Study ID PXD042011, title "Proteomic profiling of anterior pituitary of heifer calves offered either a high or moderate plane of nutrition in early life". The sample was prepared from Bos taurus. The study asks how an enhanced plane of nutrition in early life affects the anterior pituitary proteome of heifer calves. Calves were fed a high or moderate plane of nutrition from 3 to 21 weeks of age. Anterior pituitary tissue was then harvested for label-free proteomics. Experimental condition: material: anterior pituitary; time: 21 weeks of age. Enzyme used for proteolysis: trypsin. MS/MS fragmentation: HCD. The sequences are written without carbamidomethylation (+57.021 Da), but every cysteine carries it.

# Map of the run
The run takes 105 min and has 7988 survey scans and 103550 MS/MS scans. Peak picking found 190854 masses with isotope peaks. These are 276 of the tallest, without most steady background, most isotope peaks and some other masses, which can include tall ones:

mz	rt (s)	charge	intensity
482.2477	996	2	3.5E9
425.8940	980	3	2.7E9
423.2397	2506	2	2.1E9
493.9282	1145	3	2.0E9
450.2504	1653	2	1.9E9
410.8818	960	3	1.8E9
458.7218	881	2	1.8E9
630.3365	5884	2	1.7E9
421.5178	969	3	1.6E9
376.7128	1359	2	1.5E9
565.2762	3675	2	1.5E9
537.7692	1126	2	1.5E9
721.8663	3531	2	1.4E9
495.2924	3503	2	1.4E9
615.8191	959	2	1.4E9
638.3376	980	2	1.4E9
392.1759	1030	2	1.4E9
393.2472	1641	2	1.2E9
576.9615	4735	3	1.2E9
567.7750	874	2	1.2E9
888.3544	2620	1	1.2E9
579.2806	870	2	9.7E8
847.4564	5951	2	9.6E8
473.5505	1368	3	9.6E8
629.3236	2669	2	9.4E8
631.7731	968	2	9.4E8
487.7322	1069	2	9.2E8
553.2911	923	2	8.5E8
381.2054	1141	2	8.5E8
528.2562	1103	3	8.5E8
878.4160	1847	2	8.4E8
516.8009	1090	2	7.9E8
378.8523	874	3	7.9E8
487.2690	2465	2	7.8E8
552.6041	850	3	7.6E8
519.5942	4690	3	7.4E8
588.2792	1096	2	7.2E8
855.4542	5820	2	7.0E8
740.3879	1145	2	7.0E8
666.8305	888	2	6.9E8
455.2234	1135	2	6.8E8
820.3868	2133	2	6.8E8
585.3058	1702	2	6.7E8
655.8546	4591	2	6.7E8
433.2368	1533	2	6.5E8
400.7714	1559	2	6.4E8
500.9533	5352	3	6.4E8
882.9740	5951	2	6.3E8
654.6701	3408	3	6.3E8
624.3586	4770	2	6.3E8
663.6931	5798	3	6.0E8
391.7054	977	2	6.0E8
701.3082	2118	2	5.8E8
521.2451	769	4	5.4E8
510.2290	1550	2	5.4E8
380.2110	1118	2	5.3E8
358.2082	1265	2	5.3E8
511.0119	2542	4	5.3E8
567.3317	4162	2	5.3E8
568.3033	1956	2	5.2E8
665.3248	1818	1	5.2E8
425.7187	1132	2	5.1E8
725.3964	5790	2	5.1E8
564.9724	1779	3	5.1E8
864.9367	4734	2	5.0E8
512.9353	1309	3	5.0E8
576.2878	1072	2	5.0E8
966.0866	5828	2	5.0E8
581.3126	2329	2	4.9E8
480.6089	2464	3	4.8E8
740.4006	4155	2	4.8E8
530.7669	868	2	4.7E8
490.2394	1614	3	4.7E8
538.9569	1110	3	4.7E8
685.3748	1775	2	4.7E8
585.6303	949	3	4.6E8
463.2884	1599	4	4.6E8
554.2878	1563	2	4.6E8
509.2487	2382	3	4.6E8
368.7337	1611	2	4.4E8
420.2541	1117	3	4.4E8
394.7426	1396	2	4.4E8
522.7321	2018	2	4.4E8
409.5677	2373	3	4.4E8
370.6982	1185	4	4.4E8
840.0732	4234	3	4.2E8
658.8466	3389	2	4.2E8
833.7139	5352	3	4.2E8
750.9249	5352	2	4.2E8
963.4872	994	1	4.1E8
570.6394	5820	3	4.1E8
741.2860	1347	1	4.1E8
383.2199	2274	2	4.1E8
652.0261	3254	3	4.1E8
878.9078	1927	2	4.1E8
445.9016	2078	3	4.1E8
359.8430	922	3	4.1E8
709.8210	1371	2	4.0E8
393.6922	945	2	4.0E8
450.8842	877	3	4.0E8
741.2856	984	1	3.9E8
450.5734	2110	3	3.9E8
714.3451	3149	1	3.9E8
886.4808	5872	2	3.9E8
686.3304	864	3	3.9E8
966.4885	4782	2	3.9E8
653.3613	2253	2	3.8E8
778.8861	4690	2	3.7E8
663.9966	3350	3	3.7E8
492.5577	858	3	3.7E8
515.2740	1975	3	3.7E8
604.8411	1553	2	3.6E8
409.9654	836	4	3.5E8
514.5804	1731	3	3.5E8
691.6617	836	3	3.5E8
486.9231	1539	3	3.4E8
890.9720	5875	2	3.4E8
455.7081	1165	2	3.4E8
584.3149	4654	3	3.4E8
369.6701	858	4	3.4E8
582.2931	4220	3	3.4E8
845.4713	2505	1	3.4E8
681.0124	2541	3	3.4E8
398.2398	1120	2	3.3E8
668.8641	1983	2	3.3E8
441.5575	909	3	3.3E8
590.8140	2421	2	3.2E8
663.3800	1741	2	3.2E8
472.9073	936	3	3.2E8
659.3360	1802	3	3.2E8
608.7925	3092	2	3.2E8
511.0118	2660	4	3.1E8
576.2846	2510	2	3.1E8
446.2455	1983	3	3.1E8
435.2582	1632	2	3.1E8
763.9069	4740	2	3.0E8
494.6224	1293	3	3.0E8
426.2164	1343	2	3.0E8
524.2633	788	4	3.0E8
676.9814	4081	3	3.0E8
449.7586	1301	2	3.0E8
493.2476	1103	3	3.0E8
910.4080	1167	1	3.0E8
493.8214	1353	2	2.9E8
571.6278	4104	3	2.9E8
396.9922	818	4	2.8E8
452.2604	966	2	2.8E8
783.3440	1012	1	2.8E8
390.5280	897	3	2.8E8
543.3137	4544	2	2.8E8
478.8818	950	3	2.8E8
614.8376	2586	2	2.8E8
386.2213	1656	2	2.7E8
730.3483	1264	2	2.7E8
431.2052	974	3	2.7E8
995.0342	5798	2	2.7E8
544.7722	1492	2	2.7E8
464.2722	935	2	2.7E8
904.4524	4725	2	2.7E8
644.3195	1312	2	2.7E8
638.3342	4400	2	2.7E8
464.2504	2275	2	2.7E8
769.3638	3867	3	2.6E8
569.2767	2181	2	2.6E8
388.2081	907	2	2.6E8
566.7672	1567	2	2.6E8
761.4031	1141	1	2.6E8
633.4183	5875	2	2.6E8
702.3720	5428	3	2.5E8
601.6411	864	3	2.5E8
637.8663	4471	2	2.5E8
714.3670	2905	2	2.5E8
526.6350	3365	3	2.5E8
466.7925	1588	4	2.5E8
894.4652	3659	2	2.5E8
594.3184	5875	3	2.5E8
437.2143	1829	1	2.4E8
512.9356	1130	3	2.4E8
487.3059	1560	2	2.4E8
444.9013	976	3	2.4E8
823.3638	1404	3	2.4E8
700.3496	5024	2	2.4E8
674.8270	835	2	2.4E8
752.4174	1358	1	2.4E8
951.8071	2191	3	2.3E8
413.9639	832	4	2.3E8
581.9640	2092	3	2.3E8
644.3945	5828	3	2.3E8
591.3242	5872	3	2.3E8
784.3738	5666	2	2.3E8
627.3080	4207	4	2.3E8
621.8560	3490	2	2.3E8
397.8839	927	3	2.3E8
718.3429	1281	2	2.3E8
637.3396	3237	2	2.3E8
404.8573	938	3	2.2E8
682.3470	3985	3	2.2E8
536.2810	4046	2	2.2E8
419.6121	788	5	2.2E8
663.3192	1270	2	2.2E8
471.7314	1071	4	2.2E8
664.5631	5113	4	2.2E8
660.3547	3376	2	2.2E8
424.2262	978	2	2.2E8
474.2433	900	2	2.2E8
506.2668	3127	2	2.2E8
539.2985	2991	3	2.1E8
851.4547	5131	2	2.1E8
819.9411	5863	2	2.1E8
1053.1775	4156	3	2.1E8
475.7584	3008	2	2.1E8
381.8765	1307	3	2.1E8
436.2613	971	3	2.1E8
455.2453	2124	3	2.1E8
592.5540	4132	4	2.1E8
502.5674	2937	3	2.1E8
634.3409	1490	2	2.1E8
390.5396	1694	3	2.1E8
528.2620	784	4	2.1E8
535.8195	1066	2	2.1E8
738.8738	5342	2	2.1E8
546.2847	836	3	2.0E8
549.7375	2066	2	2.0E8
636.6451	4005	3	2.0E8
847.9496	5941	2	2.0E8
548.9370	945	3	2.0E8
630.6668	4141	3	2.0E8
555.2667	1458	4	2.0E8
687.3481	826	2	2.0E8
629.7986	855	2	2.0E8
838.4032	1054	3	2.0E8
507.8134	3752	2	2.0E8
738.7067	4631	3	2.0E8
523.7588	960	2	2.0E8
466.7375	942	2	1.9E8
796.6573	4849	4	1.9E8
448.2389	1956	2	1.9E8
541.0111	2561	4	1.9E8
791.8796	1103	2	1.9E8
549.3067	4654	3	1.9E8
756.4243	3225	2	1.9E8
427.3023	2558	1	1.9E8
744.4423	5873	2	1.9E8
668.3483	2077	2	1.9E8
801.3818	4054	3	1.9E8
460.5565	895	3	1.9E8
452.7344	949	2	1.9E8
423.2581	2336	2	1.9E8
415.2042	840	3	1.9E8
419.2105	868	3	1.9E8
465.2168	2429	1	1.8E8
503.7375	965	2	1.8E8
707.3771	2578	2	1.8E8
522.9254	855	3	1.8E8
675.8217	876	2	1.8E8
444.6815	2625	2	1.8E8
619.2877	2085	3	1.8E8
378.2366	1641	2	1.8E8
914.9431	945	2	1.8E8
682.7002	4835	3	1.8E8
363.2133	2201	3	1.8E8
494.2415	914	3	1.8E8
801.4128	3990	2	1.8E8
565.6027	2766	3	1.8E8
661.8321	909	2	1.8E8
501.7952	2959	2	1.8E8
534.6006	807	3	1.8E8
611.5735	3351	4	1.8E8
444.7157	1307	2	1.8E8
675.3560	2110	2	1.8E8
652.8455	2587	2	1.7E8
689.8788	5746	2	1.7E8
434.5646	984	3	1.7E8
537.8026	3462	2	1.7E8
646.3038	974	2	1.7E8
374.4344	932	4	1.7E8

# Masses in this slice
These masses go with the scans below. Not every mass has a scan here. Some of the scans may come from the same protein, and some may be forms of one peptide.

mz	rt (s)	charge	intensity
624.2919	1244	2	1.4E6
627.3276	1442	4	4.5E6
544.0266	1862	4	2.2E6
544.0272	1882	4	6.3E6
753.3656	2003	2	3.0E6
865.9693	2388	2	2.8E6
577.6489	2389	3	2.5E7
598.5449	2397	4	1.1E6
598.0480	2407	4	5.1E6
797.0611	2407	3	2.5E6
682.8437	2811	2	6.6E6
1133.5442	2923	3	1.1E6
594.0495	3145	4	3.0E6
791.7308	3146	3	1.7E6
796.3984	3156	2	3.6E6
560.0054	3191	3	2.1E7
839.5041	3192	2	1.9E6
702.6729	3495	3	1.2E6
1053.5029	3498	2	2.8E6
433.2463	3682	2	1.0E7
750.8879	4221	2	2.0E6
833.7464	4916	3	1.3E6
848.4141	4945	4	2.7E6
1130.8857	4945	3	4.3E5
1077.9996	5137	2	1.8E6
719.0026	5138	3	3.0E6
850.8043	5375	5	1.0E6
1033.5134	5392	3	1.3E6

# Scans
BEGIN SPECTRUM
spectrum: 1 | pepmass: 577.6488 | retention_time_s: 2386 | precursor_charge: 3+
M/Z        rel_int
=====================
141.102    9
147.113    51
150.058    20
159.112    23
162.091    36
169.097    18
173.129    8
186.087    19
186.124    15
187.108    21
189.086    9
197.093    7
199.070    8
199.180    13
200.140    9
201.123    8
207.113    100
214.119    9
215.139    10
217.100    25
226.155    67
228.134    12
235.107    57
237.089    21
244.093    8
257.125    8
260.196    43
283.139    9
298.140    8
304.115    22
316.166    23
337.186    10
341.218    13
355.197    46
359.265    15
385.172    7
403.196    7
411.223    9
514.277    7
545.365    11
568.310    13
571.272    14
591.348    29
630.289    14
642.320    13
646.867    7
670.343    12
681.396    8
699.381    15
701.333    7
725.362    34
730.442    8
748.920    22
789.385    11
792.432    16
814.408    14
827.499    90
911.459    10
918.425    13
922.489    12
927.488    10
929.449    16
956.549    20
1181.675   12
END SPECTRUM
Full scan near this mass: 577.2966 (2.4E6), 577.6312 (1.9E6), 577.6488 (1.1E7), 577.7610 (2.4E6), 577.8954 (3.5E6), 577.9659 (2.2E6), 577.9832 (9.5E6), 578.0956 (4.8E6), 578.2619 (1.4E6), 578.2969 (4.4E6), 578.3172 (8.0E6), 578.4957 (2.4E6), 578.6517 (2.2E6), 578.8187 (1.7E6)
Best match: FSVSEPKEPGQSVVIK [0.99]
Protein: FRAS1-related extracellular matrix protein 2 (FREM2, F1MFH3)
Interpreted peaks: {"147.113": "y1", "260.196": "y2", "359.265": "y3", "545.365": "y5", "730.442": "y7", "827.499": "y8", "956.549": "y9", "1181.675": "y11", "591.348": "y11²⁺", "699.381": "y13²⁺", "748.920": "y14²⁺", "792.432": "y15²⁺", "235.107": "b2", "646.867": "y12-H2O²⁺", "217.100": "b2-H2O", "316.166": "b3-H2O", "403.196": "b4-H2O", "207.113": "a2", "159.112": "internal SV-CO", "169.097": "internal SV-H2O", "186.087": "internal GQ", "187.108": "internal SV", "226.155": "internal PK", "283.139": "internal PGQ", "337.186": "internal EPK-H2O", "355.197": "internal EPK", "568.310": "internal PGQSVV"}

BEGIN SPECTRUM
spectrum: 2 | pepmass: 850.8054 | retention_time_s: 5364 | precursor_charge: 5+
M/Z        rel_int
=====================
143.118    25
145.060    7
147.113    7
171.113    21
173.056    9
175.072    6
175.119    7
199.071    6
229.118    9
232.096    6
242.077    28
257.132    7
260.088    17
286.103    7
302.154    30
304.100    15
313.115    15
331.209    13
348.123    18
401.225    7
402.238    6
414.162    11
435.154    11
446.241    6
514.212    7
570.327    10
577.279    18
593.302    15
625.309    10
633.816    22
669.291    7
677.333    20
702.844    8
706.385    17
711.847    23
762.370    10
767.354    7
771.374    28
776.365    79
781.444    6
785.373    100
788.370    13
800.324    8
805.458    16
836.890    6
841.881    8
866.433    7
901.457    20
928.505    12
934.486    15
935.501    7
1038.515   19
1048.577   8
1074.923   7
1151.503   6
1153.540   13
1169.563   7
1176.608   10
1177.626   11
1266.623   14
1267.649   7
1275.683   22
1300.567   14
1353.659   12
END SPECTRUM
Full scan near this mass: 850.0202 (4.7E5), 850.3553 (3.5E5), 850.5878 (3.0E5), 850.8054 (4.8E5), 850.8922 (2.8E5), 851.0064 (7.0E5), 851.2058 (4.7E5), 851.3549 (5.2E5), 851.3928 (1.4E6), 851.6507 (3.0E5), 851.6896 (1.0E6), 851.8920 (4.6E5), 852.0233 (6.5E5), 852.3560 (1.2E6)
Best match: DGSATSGEDYHPVSEEIEFKEGETQHIVEIEVIFDGVR isolated at M+2 [0.90]
Protein: FRAS1-related extracellular matrix protein 2 (FREM2, F1MFH3)
Interpreted peaks: {"175.119": "y1", "331.209": "y3", "446.241": "y4", "593.302": "y5", "706.385": "y6", "805.458": "y7", "934.486": "y8", "1176.608": "y10", "1275.683": "y11", "173.056": "b2", "260.088": "b3", "242.077": "b3-H2O", "313.115": "b4-H2O", "414.162": "b5-H2O", "145.060": "a2", "232.096": "a3"}

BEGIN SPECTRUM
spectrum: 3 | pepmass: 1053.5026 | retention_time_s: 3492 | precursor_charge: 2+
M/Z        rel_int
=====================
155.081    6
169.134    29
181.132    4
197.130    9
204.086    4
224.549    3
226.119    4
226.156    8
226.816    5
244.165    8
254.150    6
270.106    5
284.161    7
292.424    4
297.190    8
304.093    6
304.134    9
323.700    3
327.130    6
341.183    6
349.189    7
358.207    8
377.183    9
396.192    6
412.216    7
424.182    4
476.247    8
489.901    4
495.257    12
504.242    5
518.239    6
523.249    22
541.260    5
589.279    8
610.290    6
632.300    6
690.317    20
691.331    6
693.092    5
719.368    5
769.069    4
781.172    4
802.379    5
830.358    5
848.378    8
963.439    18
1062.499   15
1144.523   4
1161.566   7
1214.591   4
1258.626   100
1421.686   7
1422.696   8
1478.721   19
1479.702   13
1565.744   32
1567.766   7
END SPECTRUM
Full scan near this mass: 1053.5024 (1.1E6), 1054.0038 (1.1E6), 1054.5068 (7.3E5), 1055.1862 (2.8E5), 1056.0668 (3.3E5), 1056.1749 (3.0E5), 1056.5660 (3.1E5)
Best match: ESAGPVSGYPVVCITACNPK [0.99]
Protein: FRAS1-related extracellular matrix protein 2 (FREM2, F1MFH3)
Interpreted peaks: {"244.165": "y2", "358.207": "y3", "518.239": "y4", "589.279": "y5", "690.317": "y6", "963.439": "y8", "1062.499": "y9", "1161.566": "y10", "1258.626": "y11", "1421.686": "y12", "1478.721": "y13", "1565.744": "y14", "541.260": "b6", "848.378": "b9", "226.156": "y2-H2O", "341.183": "y3-NH3", "270.106": "b3-H2O", "327.130": "b4-H2O", "424.182": "b5-H2O", "523.249": "b6-H2O", "610.290": "b7-H2O", "830.358": "b9-H2O", "155.081": "internal GP", "169.134": "internal PV-CO", "197.130": "internal PV", "226.119": "internal AGP", "254.150": "internal GPV", "284.161": "internal PVS", "504.242": "internal PVSGY", "1422.696": "y12 isotope"}

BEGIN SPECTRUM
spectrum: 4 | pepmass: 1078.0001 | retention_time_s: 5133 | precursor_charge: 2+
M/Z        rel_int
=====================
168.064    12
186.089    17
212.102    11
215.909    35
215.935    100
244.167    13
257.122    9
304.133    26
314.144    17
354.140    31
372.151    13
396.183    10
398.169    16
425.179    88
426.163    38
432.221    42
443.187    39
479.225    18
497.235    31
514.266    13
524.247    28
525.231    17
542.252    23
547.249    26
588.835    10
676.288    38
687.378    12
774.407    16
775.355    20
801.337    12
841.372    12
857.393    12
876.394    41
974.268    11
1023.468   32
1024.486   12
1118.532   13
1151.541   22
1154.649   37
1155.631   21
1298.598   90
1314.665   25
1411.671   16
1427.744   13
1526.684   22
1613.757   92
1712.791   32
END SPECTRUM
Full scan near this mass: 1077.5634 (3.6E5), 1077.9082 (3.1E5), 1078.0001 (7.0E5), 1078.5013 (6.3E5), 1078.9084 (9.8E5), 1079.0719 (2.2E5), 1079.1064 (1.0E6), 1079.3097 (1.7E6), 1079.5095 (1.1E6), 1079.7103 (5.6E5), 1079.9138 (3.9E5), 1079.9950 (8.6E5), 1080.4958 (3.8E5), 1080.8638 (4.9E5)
Best match: EGANAVSDIFQFTVEDGGGNK [0.99]
Protein: FRAS1-related extracellular matrix protein 2 (FREM2, F1MFH3)
Interpreted peaks: {"432.221": "y5", "547.249": "y6", "676.288": "y7", "775.355": "y8", "876.394": "y9", "1023.468": "y10", "1151.541": "y11", "1298.598": "y12", "1411.671": "y13", "1526.684": "y14", "1613.757": "y15", "1712.791": "y16", "372.151": "b4", "443.187": "b5", "542.252": "b6", "857.393": "b9", "354.140": "b4-H2O", "425.179": "b5-H2O", "426.163": "b5-NH3", "524.247": "b6-H2O", "525.231": "b6-NH3", "186.089": "internal AN", "257.122": "internal ANA", "314.144": "internal GANA"}

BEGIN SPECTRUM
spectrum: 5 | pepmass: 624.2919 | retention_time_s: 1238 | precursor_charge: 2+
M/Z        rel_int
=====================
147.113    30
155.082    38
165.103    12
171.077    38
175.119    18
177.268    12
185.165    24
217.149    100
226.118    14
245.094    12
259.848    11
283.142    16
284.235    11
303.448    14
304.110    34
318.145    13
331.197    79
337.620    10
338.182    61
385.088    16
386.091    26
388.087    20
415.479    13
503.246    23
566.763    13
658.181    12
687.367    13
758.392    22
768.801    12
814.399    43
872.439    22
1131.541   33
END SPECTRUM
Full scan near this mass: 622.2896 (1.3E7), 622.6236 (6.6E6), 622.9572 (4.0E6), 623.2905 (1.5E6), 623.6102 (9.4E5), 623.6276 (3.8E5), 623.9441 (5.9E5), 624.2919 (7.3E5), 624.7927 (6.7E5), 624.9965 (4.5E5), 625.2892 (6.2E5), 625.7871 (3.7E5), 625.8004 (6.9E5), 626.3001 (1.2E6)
Best match: M[Oxidation]PMNAALGDPSK [0.90] or MPM[Oxidation]NAALGDPSK [0.10]
These differ only in where the modification sits.
Protein: FRAS1-related extracellular matrix protein 2 (FREM2, F1MFH3)
Interpreted peaks for the first candidate: {"147.113": "y1", "331.197": "y3", "503.246": "y5", "687.367": "y7", "758.392": "y8", "872.439": "y9", "245.094": "b2"}

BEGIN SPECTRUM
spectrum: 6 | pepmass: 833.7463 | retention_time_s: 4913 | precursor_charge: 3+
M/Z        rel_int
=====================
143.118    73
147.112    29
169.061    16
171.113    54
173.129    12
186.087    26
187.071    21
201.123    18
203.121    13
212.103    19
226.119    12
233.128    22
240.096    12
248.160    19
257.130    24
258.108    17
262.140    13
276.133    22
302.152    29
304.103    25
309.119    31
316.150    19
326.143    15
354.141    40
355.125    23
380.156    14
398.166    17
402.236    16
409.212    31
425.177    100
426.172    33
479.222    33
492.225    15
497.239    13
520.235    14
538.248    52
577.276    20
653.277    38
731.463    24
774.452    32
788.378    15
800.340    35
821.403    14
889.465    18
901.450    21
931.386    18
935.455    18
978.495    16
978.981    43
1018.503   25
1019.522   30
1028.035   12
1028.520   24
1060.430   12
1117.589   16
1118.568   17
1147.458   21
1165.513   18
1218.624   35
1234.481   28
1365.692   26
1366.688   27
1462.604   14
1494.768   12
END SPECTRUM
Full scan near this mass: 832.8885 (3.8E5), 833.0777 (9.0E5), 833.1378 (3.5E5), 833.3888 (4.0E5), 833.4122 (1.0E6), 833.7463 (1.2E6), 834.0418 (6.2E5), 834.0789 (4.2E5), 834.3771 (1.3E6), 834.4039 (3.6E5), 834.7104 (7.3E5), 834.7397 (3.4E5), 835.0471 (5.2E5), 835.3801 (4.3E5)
Best match: EGANAVSDIFQFTVEDGGGNKLTK isolated at M+2 [0.90] or EGANAVSDIFQ[Deamidated]FTVEDGGGNKLTK isolated at M+1 [0.05]
The extra dalton could be deamidation or an isotope peak.
Protein: FRAS1-related extracellular matrix protein 2 (FREM2, F1MFH3)
Interpreted peaks for the first candidate: {"147.112": "y1", "248.160": "y2", "774.452": "y8", "889.465": "y9", "1018.503": "y10", "1117.589": "y11", "1218.624": "y12", "1365.692": "y13", "978.495": "y18²⁺", "1028.035": "y19²⁺", "187.071": "b2", "258.108": "b3", "1019.522": "y19-NH3²⁺", "169.061": "b2-H2O", "240.096": "b3-H2O", "354.141": "b4-H2O", "355.125": "b4-NH3", "425.177": "b5-H2O", "316.150": "internal SDI", "1366.688": "y13 isotope"}

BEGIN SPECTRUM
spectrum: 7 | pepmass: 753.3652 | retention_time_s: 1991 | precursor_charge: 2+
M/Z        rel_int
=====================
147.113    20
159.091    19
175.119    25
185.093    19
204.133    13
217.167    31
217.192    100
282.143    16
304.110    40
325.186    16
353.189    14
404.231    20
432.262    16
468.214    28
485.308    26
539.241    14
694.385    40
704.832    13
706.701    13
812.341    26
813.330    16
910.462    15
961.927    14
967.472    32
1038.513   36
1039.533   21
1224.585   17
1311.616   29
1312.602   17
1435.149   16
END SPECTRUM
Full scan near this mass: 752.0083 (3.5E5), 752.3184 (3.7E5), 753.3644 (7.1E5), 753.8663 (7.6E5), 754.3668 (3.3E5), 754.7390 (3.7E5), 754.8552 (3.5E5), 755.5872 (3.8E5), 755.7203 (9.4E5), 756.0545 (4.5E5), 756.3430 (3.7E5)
Best match: PPSADAGTDYVGISR [0.99]
Protein: FRAS1-related extracellular matrix protein 2 (FREM2, F1MFH3)
Interpreted peaks: {"175.119": "y1", "432.262": "y4", "694.385": "y6", "910.462": "y8", "967.472": "y9", "1038.513": "y10", "1224.585": "y12", "1311.616": "y13", "704.832": "y14²⁺", "282.143": "b3", "468.214": "b5", "539.241": "b6", "812.341": "b9", "185.093": "internal PS"}

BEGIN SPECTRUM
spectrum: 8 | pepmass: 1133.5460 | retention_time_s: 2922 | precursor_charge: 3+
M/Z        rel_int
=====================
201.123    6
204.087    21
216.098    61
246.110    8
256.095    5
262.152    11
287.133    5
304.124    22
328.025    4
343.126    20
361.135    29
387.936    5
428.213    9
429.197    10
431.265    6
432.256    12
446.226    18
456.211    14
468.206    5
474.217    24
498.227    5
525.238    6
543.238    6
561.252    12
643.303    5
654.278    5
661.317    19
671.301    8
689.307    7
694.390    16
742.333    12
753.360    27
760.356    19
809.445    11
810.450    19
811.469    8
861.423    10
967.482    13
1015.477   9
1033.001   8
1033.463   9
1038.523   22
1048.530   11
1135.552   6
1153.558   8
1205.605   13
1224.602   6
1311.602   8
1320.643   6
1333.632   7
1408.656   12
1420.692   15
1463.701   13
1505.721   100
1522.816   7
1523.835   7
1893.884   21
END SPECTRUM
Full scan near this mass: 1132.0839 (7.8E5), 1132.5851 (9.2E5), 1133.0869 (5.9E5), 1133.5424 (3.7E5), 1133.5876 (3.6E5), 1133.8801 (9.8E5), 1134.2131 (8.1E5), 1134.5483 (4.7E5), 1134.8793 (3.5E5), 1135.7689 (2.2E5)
Compared with scan 7, this peptide measures about 1892.90 Da heavier. Shared peaks include that scan's y4, y6, y9, y10, y12 and y13.
Best match: SGTDLSQASSVTVTSQKTDPPSADAGTDYVGISR [0.99]
Protein: FRAS1-related extracellular matrix protein 2 (FREM2, F1MFH3)
Interpreted peaks: {"262.152": "y2", "432.256": "y4", "694.390": "y6", "967.482": "y9", "1038.523": "y10", "1153.558": "y11", "1224.602": "y12", "1311.602": "y13", "1408.656": "y14", "1505.721": "y15", "753.360": "y15²⁺", "1033.001": "y20²⁺", "246.110": "b3", "361.135": "b4", "474.217": "b5", "561.252": "b6", "689.307": "b7", "760.356": "b8", "1033.463": "b11", "1893.884": "b19", "1135.552": "y11-H2O", "343.126": "b4-H2O", "456.211": "b5-H2O", "543.238": "b6-H2O", "671.301": "b7-H2O", "742.333": "b8-H2O", "1015.477": "b11-H2O", "446.226": "a5", "661.317": "a7", "201.123": "internal LS", "216.098": "internal SQ", "287.133": "internal SQA", "468.206": "internal PPSAD"}

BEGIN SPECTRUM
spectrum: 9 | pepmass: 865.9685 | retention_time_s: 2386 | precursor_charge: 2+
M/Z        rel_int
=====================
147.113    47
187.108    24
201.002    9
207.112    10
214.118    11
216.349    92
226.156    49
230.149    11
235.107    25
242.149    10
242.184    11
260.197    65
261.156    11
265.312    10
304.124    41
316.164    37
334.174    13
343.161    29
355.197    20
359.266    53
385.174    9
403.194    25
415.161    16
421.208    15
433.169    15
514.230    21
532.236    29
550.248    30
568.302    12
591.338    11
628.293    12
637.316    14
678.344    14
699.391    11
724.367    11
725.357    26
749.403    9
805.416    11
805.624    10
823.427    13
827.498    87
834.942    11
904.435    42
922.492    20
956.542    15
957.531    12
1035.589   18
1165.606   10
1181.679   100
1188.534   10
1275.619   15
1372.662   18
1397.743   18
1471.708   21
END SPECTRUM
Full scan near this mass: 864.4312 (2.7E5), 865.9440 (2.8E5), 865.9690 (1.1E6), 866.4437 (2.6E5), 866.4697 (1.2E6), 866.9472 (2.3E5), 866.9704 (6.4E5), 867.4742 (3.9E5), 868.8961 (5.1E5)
The same neutral mass as scan 1, at another charge and at about the same time. Shared peaks include that scan's y1, y2, y3, y8, y9, y11, y11²⁺ and y13²⁺.
Best match: FSVSEPKEPGQSVVIK [0.99]
Protein: FRAS1-related extracellular matrix protein 2 (FREM2, F1MFH3)
Interpreted peaks: {"147.113": "y1", "260.197": "y2", "359.266": "y3", "827.498": "y8", "956.542": "y9", "1181.679": "y11", "591.338": "y11²⁺", "1397.743": "y13", "699.391": "y13²⁺", "235.107": "b2", "334.174": "b3", "421.208": "b4", "550.248": "b5", "904.435": "b8", "637.316": "b12²⁺", "1372.662": "b13", "242.184": "y2-H2O", "316.164": "b3-H2O", "403.194": "b4-H2O", "532.236": "b5-H2O", "628.293": "b12-H2O²⁺", "207.112": "a2", "187.108": "internal SV", "226.156": "internal PK", "355.197": "internal EPK"}

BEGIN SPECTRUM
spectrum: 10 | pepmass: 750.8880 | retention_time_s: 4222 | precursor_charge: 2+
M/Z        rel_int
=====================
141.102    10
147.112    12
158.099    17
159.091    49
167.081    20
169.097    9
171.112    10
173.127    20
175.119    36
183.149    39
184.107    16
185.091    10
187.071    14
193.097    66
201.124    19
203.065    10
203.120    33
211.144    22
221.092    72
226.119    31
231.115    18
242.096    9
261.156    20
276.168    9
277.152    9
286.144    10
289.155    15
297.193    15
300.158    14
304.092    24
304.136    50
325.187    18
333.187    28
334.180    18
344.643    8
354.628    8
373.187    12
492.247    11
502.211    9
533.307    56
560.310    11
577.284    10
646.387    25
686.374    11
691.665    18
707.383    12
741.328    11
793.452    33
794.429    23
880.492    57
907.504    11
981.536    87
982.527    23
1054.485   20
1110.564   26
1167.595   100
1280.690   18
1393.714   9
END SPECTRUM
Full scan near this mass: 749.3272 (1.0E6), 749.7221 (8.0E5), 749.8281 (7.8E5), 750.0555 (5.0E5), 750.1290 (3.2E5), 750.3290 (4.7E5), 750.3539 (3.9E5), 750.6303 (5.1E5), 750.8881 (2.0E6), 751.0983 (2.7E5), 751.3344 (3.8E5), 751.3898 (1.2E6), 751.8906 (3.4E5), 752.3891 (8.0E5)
Best match: GYLGETSFISIGTR [0.99]
Protein: FRAS1-related extracellular matrix protein 2 (FREM2, F1MFH3)
Interpreted peaks: {"175.119": "y1", "276.168": "y2", "333.187": "y3", "533.307": "y5", "646.387": "y6", "793.452": "y7", "880.492": "y8", "981.536": "y9", "1110.564": "y10", "1167.595": "y11", "1280.690": "y12", "221.092": "b2", "334.180": "b3", "373.187": "b4-H2O", "193.097": "a2", "171.112": "internal LG", "173.127": "internal IS-CO", "187.071": "internal GE", "201.124": "internal IS", "277.152": "internal YL", "300.158": "internal LGE"}

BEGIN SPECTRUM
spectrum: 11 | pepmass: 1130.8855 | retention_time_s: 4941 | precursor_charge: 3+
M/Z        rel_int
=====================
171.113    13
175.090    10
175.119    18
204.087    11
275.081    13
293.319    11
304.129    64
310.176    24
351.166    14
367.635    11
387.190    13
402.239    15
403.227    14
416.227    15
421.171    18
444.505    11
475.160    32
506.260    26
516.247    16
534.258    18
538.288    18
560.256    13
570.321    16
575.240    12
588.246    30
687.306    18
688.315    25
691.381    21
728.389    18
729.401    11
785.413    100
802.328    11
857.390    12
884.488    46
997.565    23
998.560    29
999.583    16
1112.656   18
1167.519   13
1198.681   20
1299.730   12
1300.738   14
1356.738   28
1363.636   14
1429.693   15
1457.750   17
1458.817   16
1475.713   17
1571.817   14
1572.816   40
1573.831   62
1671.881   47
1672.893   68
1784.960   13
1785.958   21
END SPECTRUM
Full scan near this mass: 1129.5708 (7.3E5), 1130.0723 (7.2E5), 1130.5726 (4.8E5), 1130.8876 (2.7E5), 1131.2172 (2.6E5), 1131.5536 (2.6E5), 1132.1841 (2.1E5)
Best match: IGSEFPGAQVTIKPDKDDEPVFYFGDVEYK [0.90]
Protein: FRAS1-related extracellular matrix protein 2 (FREM2, F1MFH3)
Interpreted peaks: {"310.176": "y2", "538.288": "y4", "857.390": "y7", "1167.519": "y9", "1363.636": "y11", "171.113": "b2", "387.190": "b4", "534.258": "b5", "516.247": "b5-H2O", "506.260": "a5"}
Another precursor seems to contribute: GGCEAIVDTGTSLIVGPVEEVR (2+, m/z 1129.57): y1 175.119, b3 275.081, y3 403.227, b5 475.160, b6 588.246, y6 728.389, y7 785.413, y8 884.488, y9 997.565

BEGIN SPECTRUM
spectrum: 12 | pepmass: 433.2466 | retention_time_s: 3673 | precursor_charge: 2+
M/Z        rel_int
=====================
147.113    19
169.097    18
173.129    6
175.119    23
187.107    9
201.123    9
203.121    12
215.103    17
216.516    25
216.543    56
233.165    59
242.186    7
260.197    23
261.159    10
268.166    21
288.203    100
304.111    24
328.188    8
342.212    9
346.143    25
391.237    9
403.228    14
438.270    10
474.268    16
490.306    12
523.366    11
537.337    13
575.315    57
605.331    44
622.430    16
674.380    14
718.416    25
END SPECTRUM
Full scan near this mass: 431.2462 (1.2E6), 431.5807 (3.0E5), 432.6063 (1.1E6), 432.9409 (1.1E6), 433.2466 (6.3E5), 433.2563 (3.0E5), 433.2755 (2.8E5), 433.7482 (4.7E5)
Best match: FLDVMLK [0.99]
Protein: FRAS1-related extracellular matrix protein 2 (FREM2, F1MFH3)
Interpreted peaks: {"147.113": "y1", "260.197": "y2", "391.237": "y3", "490.306": "y4", "605.331": "y5", "718.416": "y6", "261.159": "b2", "242.186": "y2-H2O", "233.165": "a2", "328.188": "internal LDV", "346.143": "internal DVM"}

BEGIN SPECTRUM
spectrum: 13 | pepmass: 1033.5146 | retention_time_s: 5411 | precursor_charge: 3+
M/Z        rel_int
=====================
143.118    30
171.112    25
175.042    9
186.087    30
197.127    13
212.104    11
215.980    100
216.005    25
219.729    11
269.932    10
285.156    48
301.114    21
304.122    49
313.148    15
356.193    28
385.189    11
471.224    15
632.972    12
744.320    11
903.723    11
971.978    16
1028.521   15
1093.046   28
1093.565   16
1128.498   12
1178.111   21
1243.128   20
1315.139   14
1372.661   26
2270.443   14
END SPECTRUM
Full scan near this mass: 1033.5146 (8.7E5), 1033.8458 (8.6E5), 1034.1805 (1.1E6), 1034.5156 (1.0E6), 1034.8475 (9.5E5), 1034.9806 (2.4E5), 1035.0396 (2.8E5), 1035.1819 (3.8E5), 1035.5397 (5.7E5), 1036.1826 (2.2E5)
Best match: AVNADGSEGLELMSPIVTIGREEGLCQPR [0.90]
Protein: FRAS1-related extracellular matrix protein 2 (FREM2, F1MFH3)
Interpreted peaks: {"971.978": "y17²⁺", "1028.521": "y18²⁺", "1093.046": "y19²⁺", "1178.111": "y21²⁺", "171.112": "b2", "285.156": "b3", "356.193": "b4", "471.224": "b5", "744.320": "b8", "143.118": "a2", "301.114": "internal NAD"}

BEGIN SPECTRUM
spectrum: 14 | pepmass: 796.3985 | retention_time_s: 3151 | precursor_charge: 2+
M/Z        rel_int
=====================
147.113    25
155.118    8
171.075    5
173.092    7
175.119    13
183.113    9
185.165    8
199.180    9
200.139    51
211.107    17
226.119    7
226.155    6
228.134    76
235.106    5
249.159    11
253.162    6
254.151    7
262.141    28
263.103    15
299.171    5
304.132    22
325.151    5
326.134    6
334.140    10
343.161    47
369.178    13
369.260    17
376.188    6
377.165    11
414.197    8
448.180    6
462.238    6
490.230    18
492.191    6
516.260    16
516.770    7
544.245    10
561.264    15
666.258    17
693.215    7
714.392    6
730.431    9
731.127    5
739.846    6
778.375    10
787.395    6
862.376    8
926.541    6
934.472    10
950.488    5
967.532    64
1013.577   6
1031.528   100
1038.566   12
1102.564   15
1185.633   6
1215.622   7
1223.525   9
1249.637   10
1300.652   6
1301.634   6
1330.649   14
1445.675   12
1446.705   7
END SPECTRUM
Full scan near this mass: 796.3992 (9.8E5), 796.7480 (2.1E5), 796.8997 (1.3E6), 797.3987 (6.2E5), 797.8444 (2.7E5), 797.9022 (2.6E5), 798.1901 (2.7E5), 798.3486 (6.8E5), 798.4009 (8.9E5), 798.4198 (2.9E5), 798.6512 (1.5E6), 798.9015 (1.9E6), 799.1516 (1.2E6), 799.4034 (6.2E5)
Best match: NLDFAPGVNM[Oxidation]QTIR [0.99]
Protein: FRAS1-related extracellular matrix protein 2 (FREM2, F1MFH3)
Interpreted peaks: {"175.119": "y1", "778.375": "y6", "934.472": "y8", "1031.528": "y9", "1102.564": "y10", "1249.637": "y11", "228.134": "b2", "343.161": "b3", "490.230": "b4", "561.264": "b5", "714.392": "y6-CH4SO", "967.532": "y9-CH4SO", "1038.566": "y10-CH4SO", "1185.633": "y11-CH4SO", "211.107": "b2-NH3", "325.151": "b3-H2O", "326.134": "b3-NH3", "544.245": "b5-NH3", "200.139": "a2", "787.395": "prec-H2O²⁺", "226.119": "internal APG", "235.106": "internal DF-CO", "254.151": "internal PGV", "263.103": "internal DF", "334.140": "internal DFA", "376.188": "internal LDF"}

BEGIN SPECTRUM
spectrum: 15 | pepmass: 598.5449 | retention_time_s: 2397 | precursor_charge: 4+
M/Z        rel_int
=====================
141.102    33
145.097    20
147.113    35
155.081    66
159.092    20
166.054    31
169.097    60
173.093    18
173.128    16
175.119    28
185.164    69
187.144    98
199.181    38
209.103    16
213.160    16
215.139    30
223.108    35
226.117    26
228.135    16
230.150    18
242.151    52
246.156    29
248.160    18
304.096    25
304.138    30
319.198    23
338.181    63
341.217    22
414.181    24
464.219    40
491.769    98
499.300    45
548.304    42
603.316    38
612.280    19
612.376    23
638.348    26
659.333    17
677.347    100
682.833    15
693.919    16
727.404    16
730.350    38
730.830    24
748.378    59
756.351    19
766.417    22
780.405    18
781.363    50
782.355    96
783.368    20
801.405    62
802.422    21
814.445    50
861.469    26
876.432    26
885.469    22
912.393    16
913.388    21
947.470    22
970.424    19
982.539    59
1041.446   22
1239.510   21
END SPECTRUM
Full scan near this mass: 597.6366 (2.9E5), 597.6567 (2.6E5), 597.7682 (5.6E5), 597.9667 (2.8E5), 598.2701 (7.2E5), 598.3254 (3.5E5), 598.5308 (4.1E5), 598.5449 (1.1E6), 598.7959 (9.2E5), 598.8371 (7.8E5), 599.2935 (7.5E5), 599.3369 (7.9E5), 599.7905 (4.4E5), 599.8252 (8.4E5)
Best match: EAFTVHLKPDEN[Deamidated]M[Oxidation]IAETQATK isolated at M+1 [0.90]
Protein: FRAS1-related extracellular matrix protein 2 (FREM2, F1MFH3)
Interpreted peaks: {"147.113": "y1", "248.160": "y2", "319.198": "y3", "548.304": "y5", "677.347": "y6", "748.378": "y7", "861.469": "y8", "230.150": "y2-H2O", "659.333": "y6-H2O", "780.405": "b7-H2O", "682.833": "b12-H2O²⁺", "756.351": "b13-H2O²⁺", "173.093": "a2"}

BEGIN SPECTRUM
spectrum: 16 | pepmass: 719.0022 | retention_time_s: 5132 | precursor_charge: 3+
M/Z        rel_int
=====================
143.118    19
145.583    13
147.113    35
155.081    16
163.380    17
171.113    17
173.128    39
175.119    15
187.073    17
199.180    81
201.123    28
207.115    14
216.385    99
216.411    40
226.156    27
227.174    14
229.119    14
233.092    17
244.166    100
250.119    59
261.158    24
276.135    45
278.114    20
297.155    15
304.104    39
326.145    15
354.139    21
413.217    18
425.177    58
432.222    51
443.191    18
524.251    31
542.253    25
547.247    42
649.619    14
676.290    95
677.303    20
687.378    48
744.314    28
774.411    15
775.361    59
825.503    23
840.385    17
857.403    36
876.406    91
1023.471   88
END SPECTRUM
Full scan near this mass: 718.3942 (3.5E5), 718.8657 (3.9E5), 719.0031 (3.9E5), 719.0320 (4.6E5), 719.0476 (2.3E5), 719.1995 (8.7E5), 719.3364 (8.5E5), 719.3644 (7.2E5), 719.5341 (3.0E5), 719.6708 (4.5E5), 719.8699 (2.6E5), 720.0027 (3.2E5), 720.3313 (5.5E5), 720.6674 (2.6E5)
Same neutral mass as scan 4, at another charge and at about the same time. The peaks in common include scan 4's b6, b9, y5, y6, y7, y8, y9 and y10.
Best match: EGANAVSDIFQFTVEDGGGNK [0.99]
Protein: FRAS1-related extracellular matrix protein 2 (FREM2, F1MFH3)
Interpreted peaks: {"147.113": "y1", "261.158": "y2", "432.222": "y5", "547.247": "y6", "676.290": "y7", "775.361": "y8", "876.406": "y9", "1023.471": "y10", "187.073": "b2", "443.191": "b5", "542.253": "b6", "744.314": "b8", "857.403": "b9", "354.139": "b4-H2O", "425.177": "b5-H2O", "524.251": "b6-H2O", "840.385": "b9-NH3", "143.118": "internal AV-CO", "171.113": "internal AV", "173.128": "internal TV-CO", "201.123": "internal TV", "229.119": "internal DI", "276.135": "internal FQ"}

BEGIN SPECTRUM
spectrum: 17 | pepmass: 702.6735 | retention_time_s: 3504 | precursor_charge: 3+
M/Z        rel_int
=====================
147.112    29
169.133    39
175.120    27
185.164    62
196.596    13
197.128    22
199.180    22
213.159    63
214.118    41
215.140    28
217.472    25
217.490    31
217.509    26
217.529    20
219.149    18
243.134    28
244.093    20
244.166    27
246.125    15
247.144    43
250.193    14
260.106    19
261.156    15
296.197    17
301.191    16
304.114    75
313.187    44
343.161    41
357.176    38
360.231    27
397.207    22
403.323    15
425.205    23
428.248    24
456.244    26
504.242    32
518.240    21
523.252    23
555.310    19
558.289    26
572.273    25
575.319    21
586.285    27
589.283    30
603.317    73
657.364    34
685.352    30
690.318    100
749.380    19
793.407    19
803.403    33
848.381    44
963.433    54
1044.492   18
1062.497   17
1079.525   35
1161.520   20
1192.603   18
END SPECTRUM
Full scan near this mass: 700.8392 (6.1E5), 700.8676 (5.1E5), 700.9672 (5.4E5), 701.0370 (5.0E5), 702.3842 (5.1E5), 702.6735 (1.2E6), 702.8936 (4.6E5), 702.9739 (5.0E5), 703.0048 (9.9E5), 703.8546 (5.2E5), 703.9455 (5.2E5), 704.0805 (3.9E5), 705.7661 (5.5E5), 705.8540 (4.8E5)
The same neutral mass as scan 3, at another charge and at about the same time. Recurring here: that scan's b9, y2, y4, y5, y6, y8 and y9.
Best match: ESAGPVSGYPVVCITACNPK [0.90]
Protein: FRAS1-related extracellular matrix protein 2 (FREM2, F1MFH3)
Interpreted peaks: {"147.112": "y1", "244.166": "y2", "518.240": "y4", "589.283": "y5", "690.318": "y6", "803.403": "y7", "963.433": "y8", "1062.497": "y9", "848.381": "b9", "1044.492": "b11", "523.252": "b6-H2O", "296.197": "internal PVV", "504.242": "internal PVSGY"}

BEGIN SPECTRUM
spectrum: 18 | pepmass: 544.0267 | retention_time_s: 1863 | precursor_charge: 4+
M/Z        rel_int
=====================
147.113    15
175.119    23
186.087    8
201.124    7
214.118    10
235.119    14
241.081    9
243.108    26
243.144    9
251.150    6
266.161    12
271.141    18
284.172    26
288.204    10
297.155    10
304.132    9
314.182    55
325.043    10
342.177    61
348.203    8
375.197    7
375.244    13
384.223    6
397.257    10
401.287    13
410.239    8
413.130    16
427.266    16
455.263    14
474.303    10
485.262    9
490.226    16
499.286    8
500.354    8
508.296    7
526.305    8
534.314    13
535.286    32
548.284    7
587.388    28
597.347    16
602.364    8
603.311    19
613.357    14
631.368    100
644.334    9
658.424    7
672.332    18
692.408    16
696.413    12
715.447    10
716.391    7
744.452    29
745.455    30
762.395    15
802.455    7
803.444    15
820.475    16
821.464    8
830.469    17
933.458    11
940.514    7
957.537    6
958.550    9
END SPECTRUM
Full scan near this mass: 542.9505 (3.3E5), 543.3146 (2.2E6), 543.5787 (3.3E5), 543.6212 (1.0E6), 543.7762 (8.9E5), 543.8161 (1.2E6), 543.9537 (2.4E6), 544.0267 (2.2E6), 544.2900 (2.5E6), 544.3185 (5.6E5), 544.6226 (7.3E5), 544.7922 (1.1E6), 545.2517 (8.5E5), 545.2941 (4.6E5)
Best match: ERVYTGNENDGQIVATIHR isolated at M+1 [0.90]
Protein: FRAS1-related extracellular matrix protein 2 (FREM2, F1MFH3)
Interpreted peaks: {"175.119": "y1", "526.305": "y4", "597.347": "y5", "696.413": "y6", "548.284": "b4", "508.296": "y4-H2O"}

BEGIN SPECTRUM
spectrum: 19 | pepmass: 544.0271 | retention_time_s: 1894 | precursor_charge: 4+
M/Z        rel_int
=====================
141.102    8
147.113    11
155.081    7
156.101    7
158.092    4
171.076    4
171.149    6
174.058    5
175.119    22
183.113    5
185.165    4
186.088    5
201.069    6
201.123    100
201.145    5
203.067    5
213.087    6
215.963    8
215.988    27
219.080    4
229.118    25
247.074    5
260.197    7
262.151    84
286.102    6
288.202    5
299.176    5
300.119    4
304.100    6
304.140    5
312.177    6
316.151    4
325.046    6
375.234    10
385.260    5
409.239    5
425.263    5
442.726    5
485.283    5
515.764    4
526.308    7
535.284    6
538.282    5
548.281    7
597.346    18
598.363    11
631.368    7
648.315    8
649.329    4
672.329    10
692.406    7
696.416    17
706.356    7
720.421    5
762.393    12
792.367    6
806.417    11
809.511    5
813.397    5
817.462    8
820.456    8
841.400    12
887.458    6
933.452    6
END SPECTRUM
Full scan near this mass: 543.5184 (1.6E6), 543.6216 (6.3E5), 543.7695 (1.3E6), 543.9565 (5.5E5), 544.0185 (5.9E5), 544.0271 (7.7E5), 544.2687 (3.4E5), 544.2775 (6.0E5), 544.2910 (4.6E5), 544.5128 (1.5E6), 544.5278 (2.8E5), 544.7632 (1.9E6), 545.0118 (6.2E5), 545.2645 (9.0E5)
Best match: ERVYTGNENDGQIVATIHR isolated at M+1 [0.98]
Protein: FRAS1-related extracellular matrix protein 2 (FREM2, F1MFH3)
Interpreted peaks: {"175.119": "y1", "312.177": "y2", "425.263": "y3", "526.308": "y4", "597.346": "y5", "299.176": "y5²⁺", "696.416": "y6", "809.511": "y7", "548.281": "b4", "649.329": "b5", "706.356": "b6", "158.092": "y1-NH3"}

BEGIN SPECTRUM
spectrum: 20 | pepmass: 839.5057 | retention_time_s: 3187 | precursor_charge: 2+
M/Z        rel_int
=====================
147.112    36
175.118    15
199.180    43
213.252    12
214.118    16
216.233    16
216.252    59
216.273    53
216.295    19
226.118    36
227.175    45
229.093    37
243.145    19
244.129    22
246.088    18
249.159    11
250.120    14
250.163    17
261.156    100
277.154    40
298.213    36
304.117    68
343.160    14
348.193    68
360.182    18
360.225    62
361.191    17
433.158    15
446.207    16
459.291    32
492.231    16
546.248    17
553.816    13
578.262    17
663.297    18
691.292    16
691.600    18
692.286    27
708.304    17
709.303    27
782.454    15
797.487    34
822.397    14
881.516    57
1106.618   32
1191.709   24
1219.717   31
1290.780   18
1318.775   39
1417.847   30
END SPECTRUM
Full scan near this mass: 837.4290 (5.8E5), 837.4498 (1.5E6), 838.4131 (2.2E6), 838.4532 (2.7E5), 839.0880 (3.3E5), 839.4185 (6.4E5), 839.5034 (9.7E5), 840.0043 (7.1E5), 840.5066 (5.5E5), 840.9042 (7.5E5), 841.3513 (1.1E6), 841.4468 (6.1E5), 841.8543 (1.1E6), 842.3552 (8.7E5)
Best match: ILAVDNRVPQIVVNK [0.99]
Protein: FRAS1-related extracellular matrix protein 2 (FREM2, F1MFH3)
Interpreted peaks: {"147.112": "y1", "261.156": "y2", "360.225": "y3", "459.291": "y4", "797.487": "y7", "227.175": "b2", "298.213": "b3", "782.454": "b7", "881.516": "b8", "1106.618": "b10", "553.816": "b10²⁺", "1219.717": "b11", "1318.775": "b12", "1417.847": "b13", "243.145": "y2-H2O", "244.129": "y2-NH3", "199.180": "a2", "1290.780": "a12", "214.118": "internal VN", "226.118": "internal PQ"}

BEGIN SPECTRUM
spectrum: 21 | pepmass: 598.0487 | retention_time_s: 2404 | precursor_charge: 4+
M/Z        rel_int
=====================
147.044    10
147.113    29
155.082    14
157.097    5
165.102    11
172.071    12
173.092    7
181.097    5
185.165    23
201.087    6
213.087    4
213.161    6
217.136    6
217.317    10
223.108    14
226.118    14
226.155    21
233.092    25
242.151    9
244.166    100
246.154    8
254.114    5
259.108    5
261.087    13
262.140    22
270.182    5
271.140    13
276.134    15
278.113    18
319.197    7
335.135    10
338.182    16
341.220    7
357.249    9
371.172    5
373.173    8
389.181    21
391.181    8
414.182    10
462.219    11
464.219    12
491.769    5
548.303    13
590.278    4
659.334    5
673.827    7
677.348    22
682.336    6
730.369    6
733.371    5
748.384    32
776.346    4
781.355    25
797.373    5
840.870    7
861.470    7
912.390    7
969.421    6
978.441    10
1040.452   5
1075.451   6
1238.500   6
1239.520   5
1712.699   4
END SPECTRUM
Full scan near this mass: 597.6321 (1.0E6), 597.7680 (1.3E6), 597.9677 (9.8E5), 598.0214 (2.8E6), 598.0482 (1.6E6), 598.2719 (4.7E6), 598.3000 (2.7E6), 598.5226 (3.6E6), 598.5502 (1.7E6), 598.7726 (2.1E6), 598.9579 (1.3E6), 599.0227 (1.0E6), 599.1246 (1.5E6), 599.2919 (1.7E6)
Best match: EAFTVHLKPDENM[Oxidation]IAETQATK [0.90]
Protein: FRAS1-related extracellular matrix protein 2 (FREM2, F1MFH3)
Interpreted peaks: {"147.113": "y1", "319.197": "y3", "548.303": "y5", "677.348": "y6", "748.384": "y7", "861.470": "y8", "730.369": "y19³⁺", "201.087": "b2", "659.334": "y6-H2O", "682.336": "b12-H2O²⁺", "173.092": "a2"}
Another precursor seems to contribute: LVGAIVYYDGQHNDAR (3+, m/z 597.63): b2 213.161, y2 246.154, b3 270.182, b4 341.220, y8 912.390, y9 1075.451

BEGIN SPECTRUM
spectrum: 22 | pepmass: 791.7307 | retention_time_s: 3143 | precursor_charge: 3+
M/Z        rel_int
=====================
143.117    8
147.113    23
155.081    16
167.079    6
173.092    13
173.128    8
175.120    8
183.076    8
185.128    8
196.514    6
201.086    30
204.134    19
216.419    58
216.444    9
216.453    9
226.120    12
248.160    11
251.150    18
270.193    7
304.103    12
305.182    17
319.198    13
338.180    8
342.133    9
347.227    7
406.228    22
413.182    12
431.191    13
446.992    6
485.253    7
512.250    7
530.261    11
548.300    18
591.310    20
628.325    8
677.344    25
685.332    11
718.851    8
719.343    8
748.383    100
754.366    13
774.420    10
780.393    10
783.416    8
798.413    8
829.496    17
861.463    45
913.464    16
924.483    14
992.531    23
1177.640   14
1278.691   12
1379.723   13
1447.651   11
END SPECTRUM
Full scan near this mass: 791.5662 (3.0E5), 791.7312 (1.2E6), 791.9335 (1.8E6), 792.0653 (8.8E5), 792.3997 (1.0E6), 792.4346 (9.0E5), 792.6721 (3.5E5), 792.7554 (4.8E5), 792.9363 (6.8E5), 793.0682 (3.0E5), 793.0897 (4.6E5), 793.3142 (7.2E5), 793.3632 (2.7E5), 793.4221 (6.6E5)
Compared with scan 21, the neutral mass is about 16.00 Da lighter. Shared peaks include scan 21's b2, y1, y3, y5, y6, y7 and y8.
Best match: EAFTVHLKPDENMIAETQATK [0.99]
Protein: FRAS1-related extracellular matrix protein 2 (FREM2, F1MFH3)
Interpreted peaks: {"147.113": "y1", "248.160": "y2", "319.198": "y3", "548.300": "y5", "677.344": "y6", "748.383": "y7", "861.463": "y8", "1447.651": "y13", "913.464": "y16²⁺", "201.086": "b2", "685.332": "b6", "798.413": "b7", "183.076": "b2-H2O", "431.191": "b4-H2O", "530.261": "b5-H2O", "780.393": "b7-H2O", "173.092": "a2", "185.128": "internal IA", "251.150": "internal HL", "338.180": "internal TVH", "485.253": "internal FTVH"}

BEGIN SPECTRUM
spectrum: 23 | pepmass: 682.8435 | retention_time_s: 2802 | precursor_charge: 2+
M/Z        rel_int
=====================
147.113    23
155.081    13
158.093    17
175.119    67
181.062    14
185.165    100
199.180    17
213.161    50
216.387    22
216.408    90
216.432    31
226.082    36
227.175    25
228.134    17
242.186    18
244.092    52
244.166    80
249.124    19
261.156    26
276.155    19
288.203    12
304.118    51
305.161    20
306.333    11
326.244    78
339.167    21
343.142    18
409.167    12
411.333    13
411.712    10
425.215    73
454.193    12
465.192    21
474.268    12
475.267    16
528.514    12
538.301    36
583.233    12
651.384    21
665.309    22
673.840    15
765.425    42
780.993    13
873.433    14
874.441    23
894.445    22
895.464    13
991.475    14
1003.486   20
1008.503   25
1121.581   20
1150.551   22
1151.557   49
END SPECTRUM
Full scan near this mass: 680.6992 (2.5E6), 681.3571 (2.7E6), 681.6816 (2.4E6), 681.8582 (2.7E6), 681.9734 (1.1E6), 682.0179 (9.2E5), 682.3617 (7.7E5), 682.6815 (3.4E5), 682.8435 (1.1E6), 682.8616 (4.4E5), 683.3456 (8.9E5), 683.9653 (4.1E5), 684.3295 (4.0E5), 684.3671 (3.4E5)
Best match: QDLNENLISYR [0.99]
Protein: FRAS1-related extracellular matrix protein 2 (FREM2, F1MFH3)
Interpreted peaks: {"175.119": "y1", "425.215": "y3", "538.301": "y4", "651.384": "y5", "765.425": "y6", "1008.503": "y8", "1121.581": "y9", "244.092": "b2", "158.093": "y1-NH3", "991.475": "y8-NH3", "226.082": "b2-H2O", "339.167": "b3-H2O", "454.193": "b4-NH3", "583.233": "b5-NH3", "673.840": "prec-H2O²⁺"}

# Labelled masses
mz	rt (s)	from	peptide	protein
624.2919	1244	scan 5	M[Oxidation]PMNAALGDPSK (site uncertain)	FREM2
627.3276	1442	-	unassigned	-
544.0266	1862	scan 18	ERVYTGNENDGQIVATIHR isolated at M+1	FREM2
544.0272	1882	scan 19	ERVYTGNENDGQIVATIHR isolated at M+1	FREM2
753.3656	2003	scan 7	PPSADAGTDYVGISR	FREM2
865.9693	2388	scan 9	FSVSEPKEPGQSVVIK	FREM2
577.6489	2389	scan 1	FSVSEPKEPGQSVVIK	FREM2
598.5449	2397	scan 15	EAFTVHLKPDEN[Deamidated]M[Oxidation]IAETQATK isolated at M+1	FREM2
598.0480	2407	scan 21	EAFTVHLKPDENM[Oxidation]IAETQATK	FREM2
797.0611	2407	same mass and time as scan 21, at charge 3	EAFTVHLKPDENM[Oxidation]IAETQATK	FREM2
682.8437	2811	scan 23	QDLNENLISYR	FREM2
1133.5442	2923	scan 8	SGTDLSQASSVTVTSQKTDPPSADAGTDYVGISR	FREM2
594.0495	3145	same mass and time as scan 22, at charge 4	EAFTVHLKPDENMIAETQATK	FREM2
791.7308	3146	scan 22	EAFTVHLKPDENMIAETQATK	FREM2
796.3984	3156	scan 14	NLDFAPGVNM[Oxidation]QTIR	FREM2
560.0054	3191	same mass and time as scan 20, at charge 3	ILAVDNRVPQIVVNK	FREM2
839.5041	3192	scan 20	ILAVDNRVPQIVVNK	FREM2
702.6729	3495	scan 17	ESAGPVSGYPVVCITACNPK	FREM2
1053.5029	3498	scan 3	ESAGPVSGYPVVCITACNPK	FREM2
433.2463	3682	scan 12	FLDVMLK	FREM2
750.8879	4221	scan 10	GYLGETSFISIGTR	FREM2
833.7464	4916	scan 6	EGANAVSDIFQFTVEDGGGNKLTK isolated at M+2	FREM2
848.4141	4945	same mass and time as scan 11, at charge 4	IGSEFPGAQVTIKPDKDDEPVFYFGDVEYK	FREM2
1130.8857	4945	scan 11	IGSEFPGAQVTIKPDKDDEPVFYFGDVEYK	FREM2
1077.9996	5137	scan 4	EGANAVSDIFQFTVEDGGGNK	FREM2
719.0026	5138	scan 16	EGANAVSDIFQFTVEDGGGNK	FREM2
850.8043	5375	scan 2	DGSATSGEDYHPVSEEIEFKEGETQHIVEIEVIFDGVR isolated at M+2	FREM2
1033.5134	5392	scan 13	AVNADGSEGLELMSPIVTIGREEGLCQPR	FREM2

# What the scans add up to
- Scans 1, 2, 3, 4, 5, 6, 7, 8, 9, 10, 11, 12, 13, 14, 15, 16, 17, 18, 19, 20, 21, 22 and 23: 17 peptides of FRAS1-related extracellular matrix protein 2 (FREM2, F1MFH3). These scans cover residues 1595-1605, 1648-1662, 1738-1761, 1786-1792, 1795-1808, 1989-2018, 2033-2080, 2104-2115, 2134-2152, 2258-2273, 2294-2331, 2335-2355, 2391-2410 and 2484-2512 of its 3172 residues.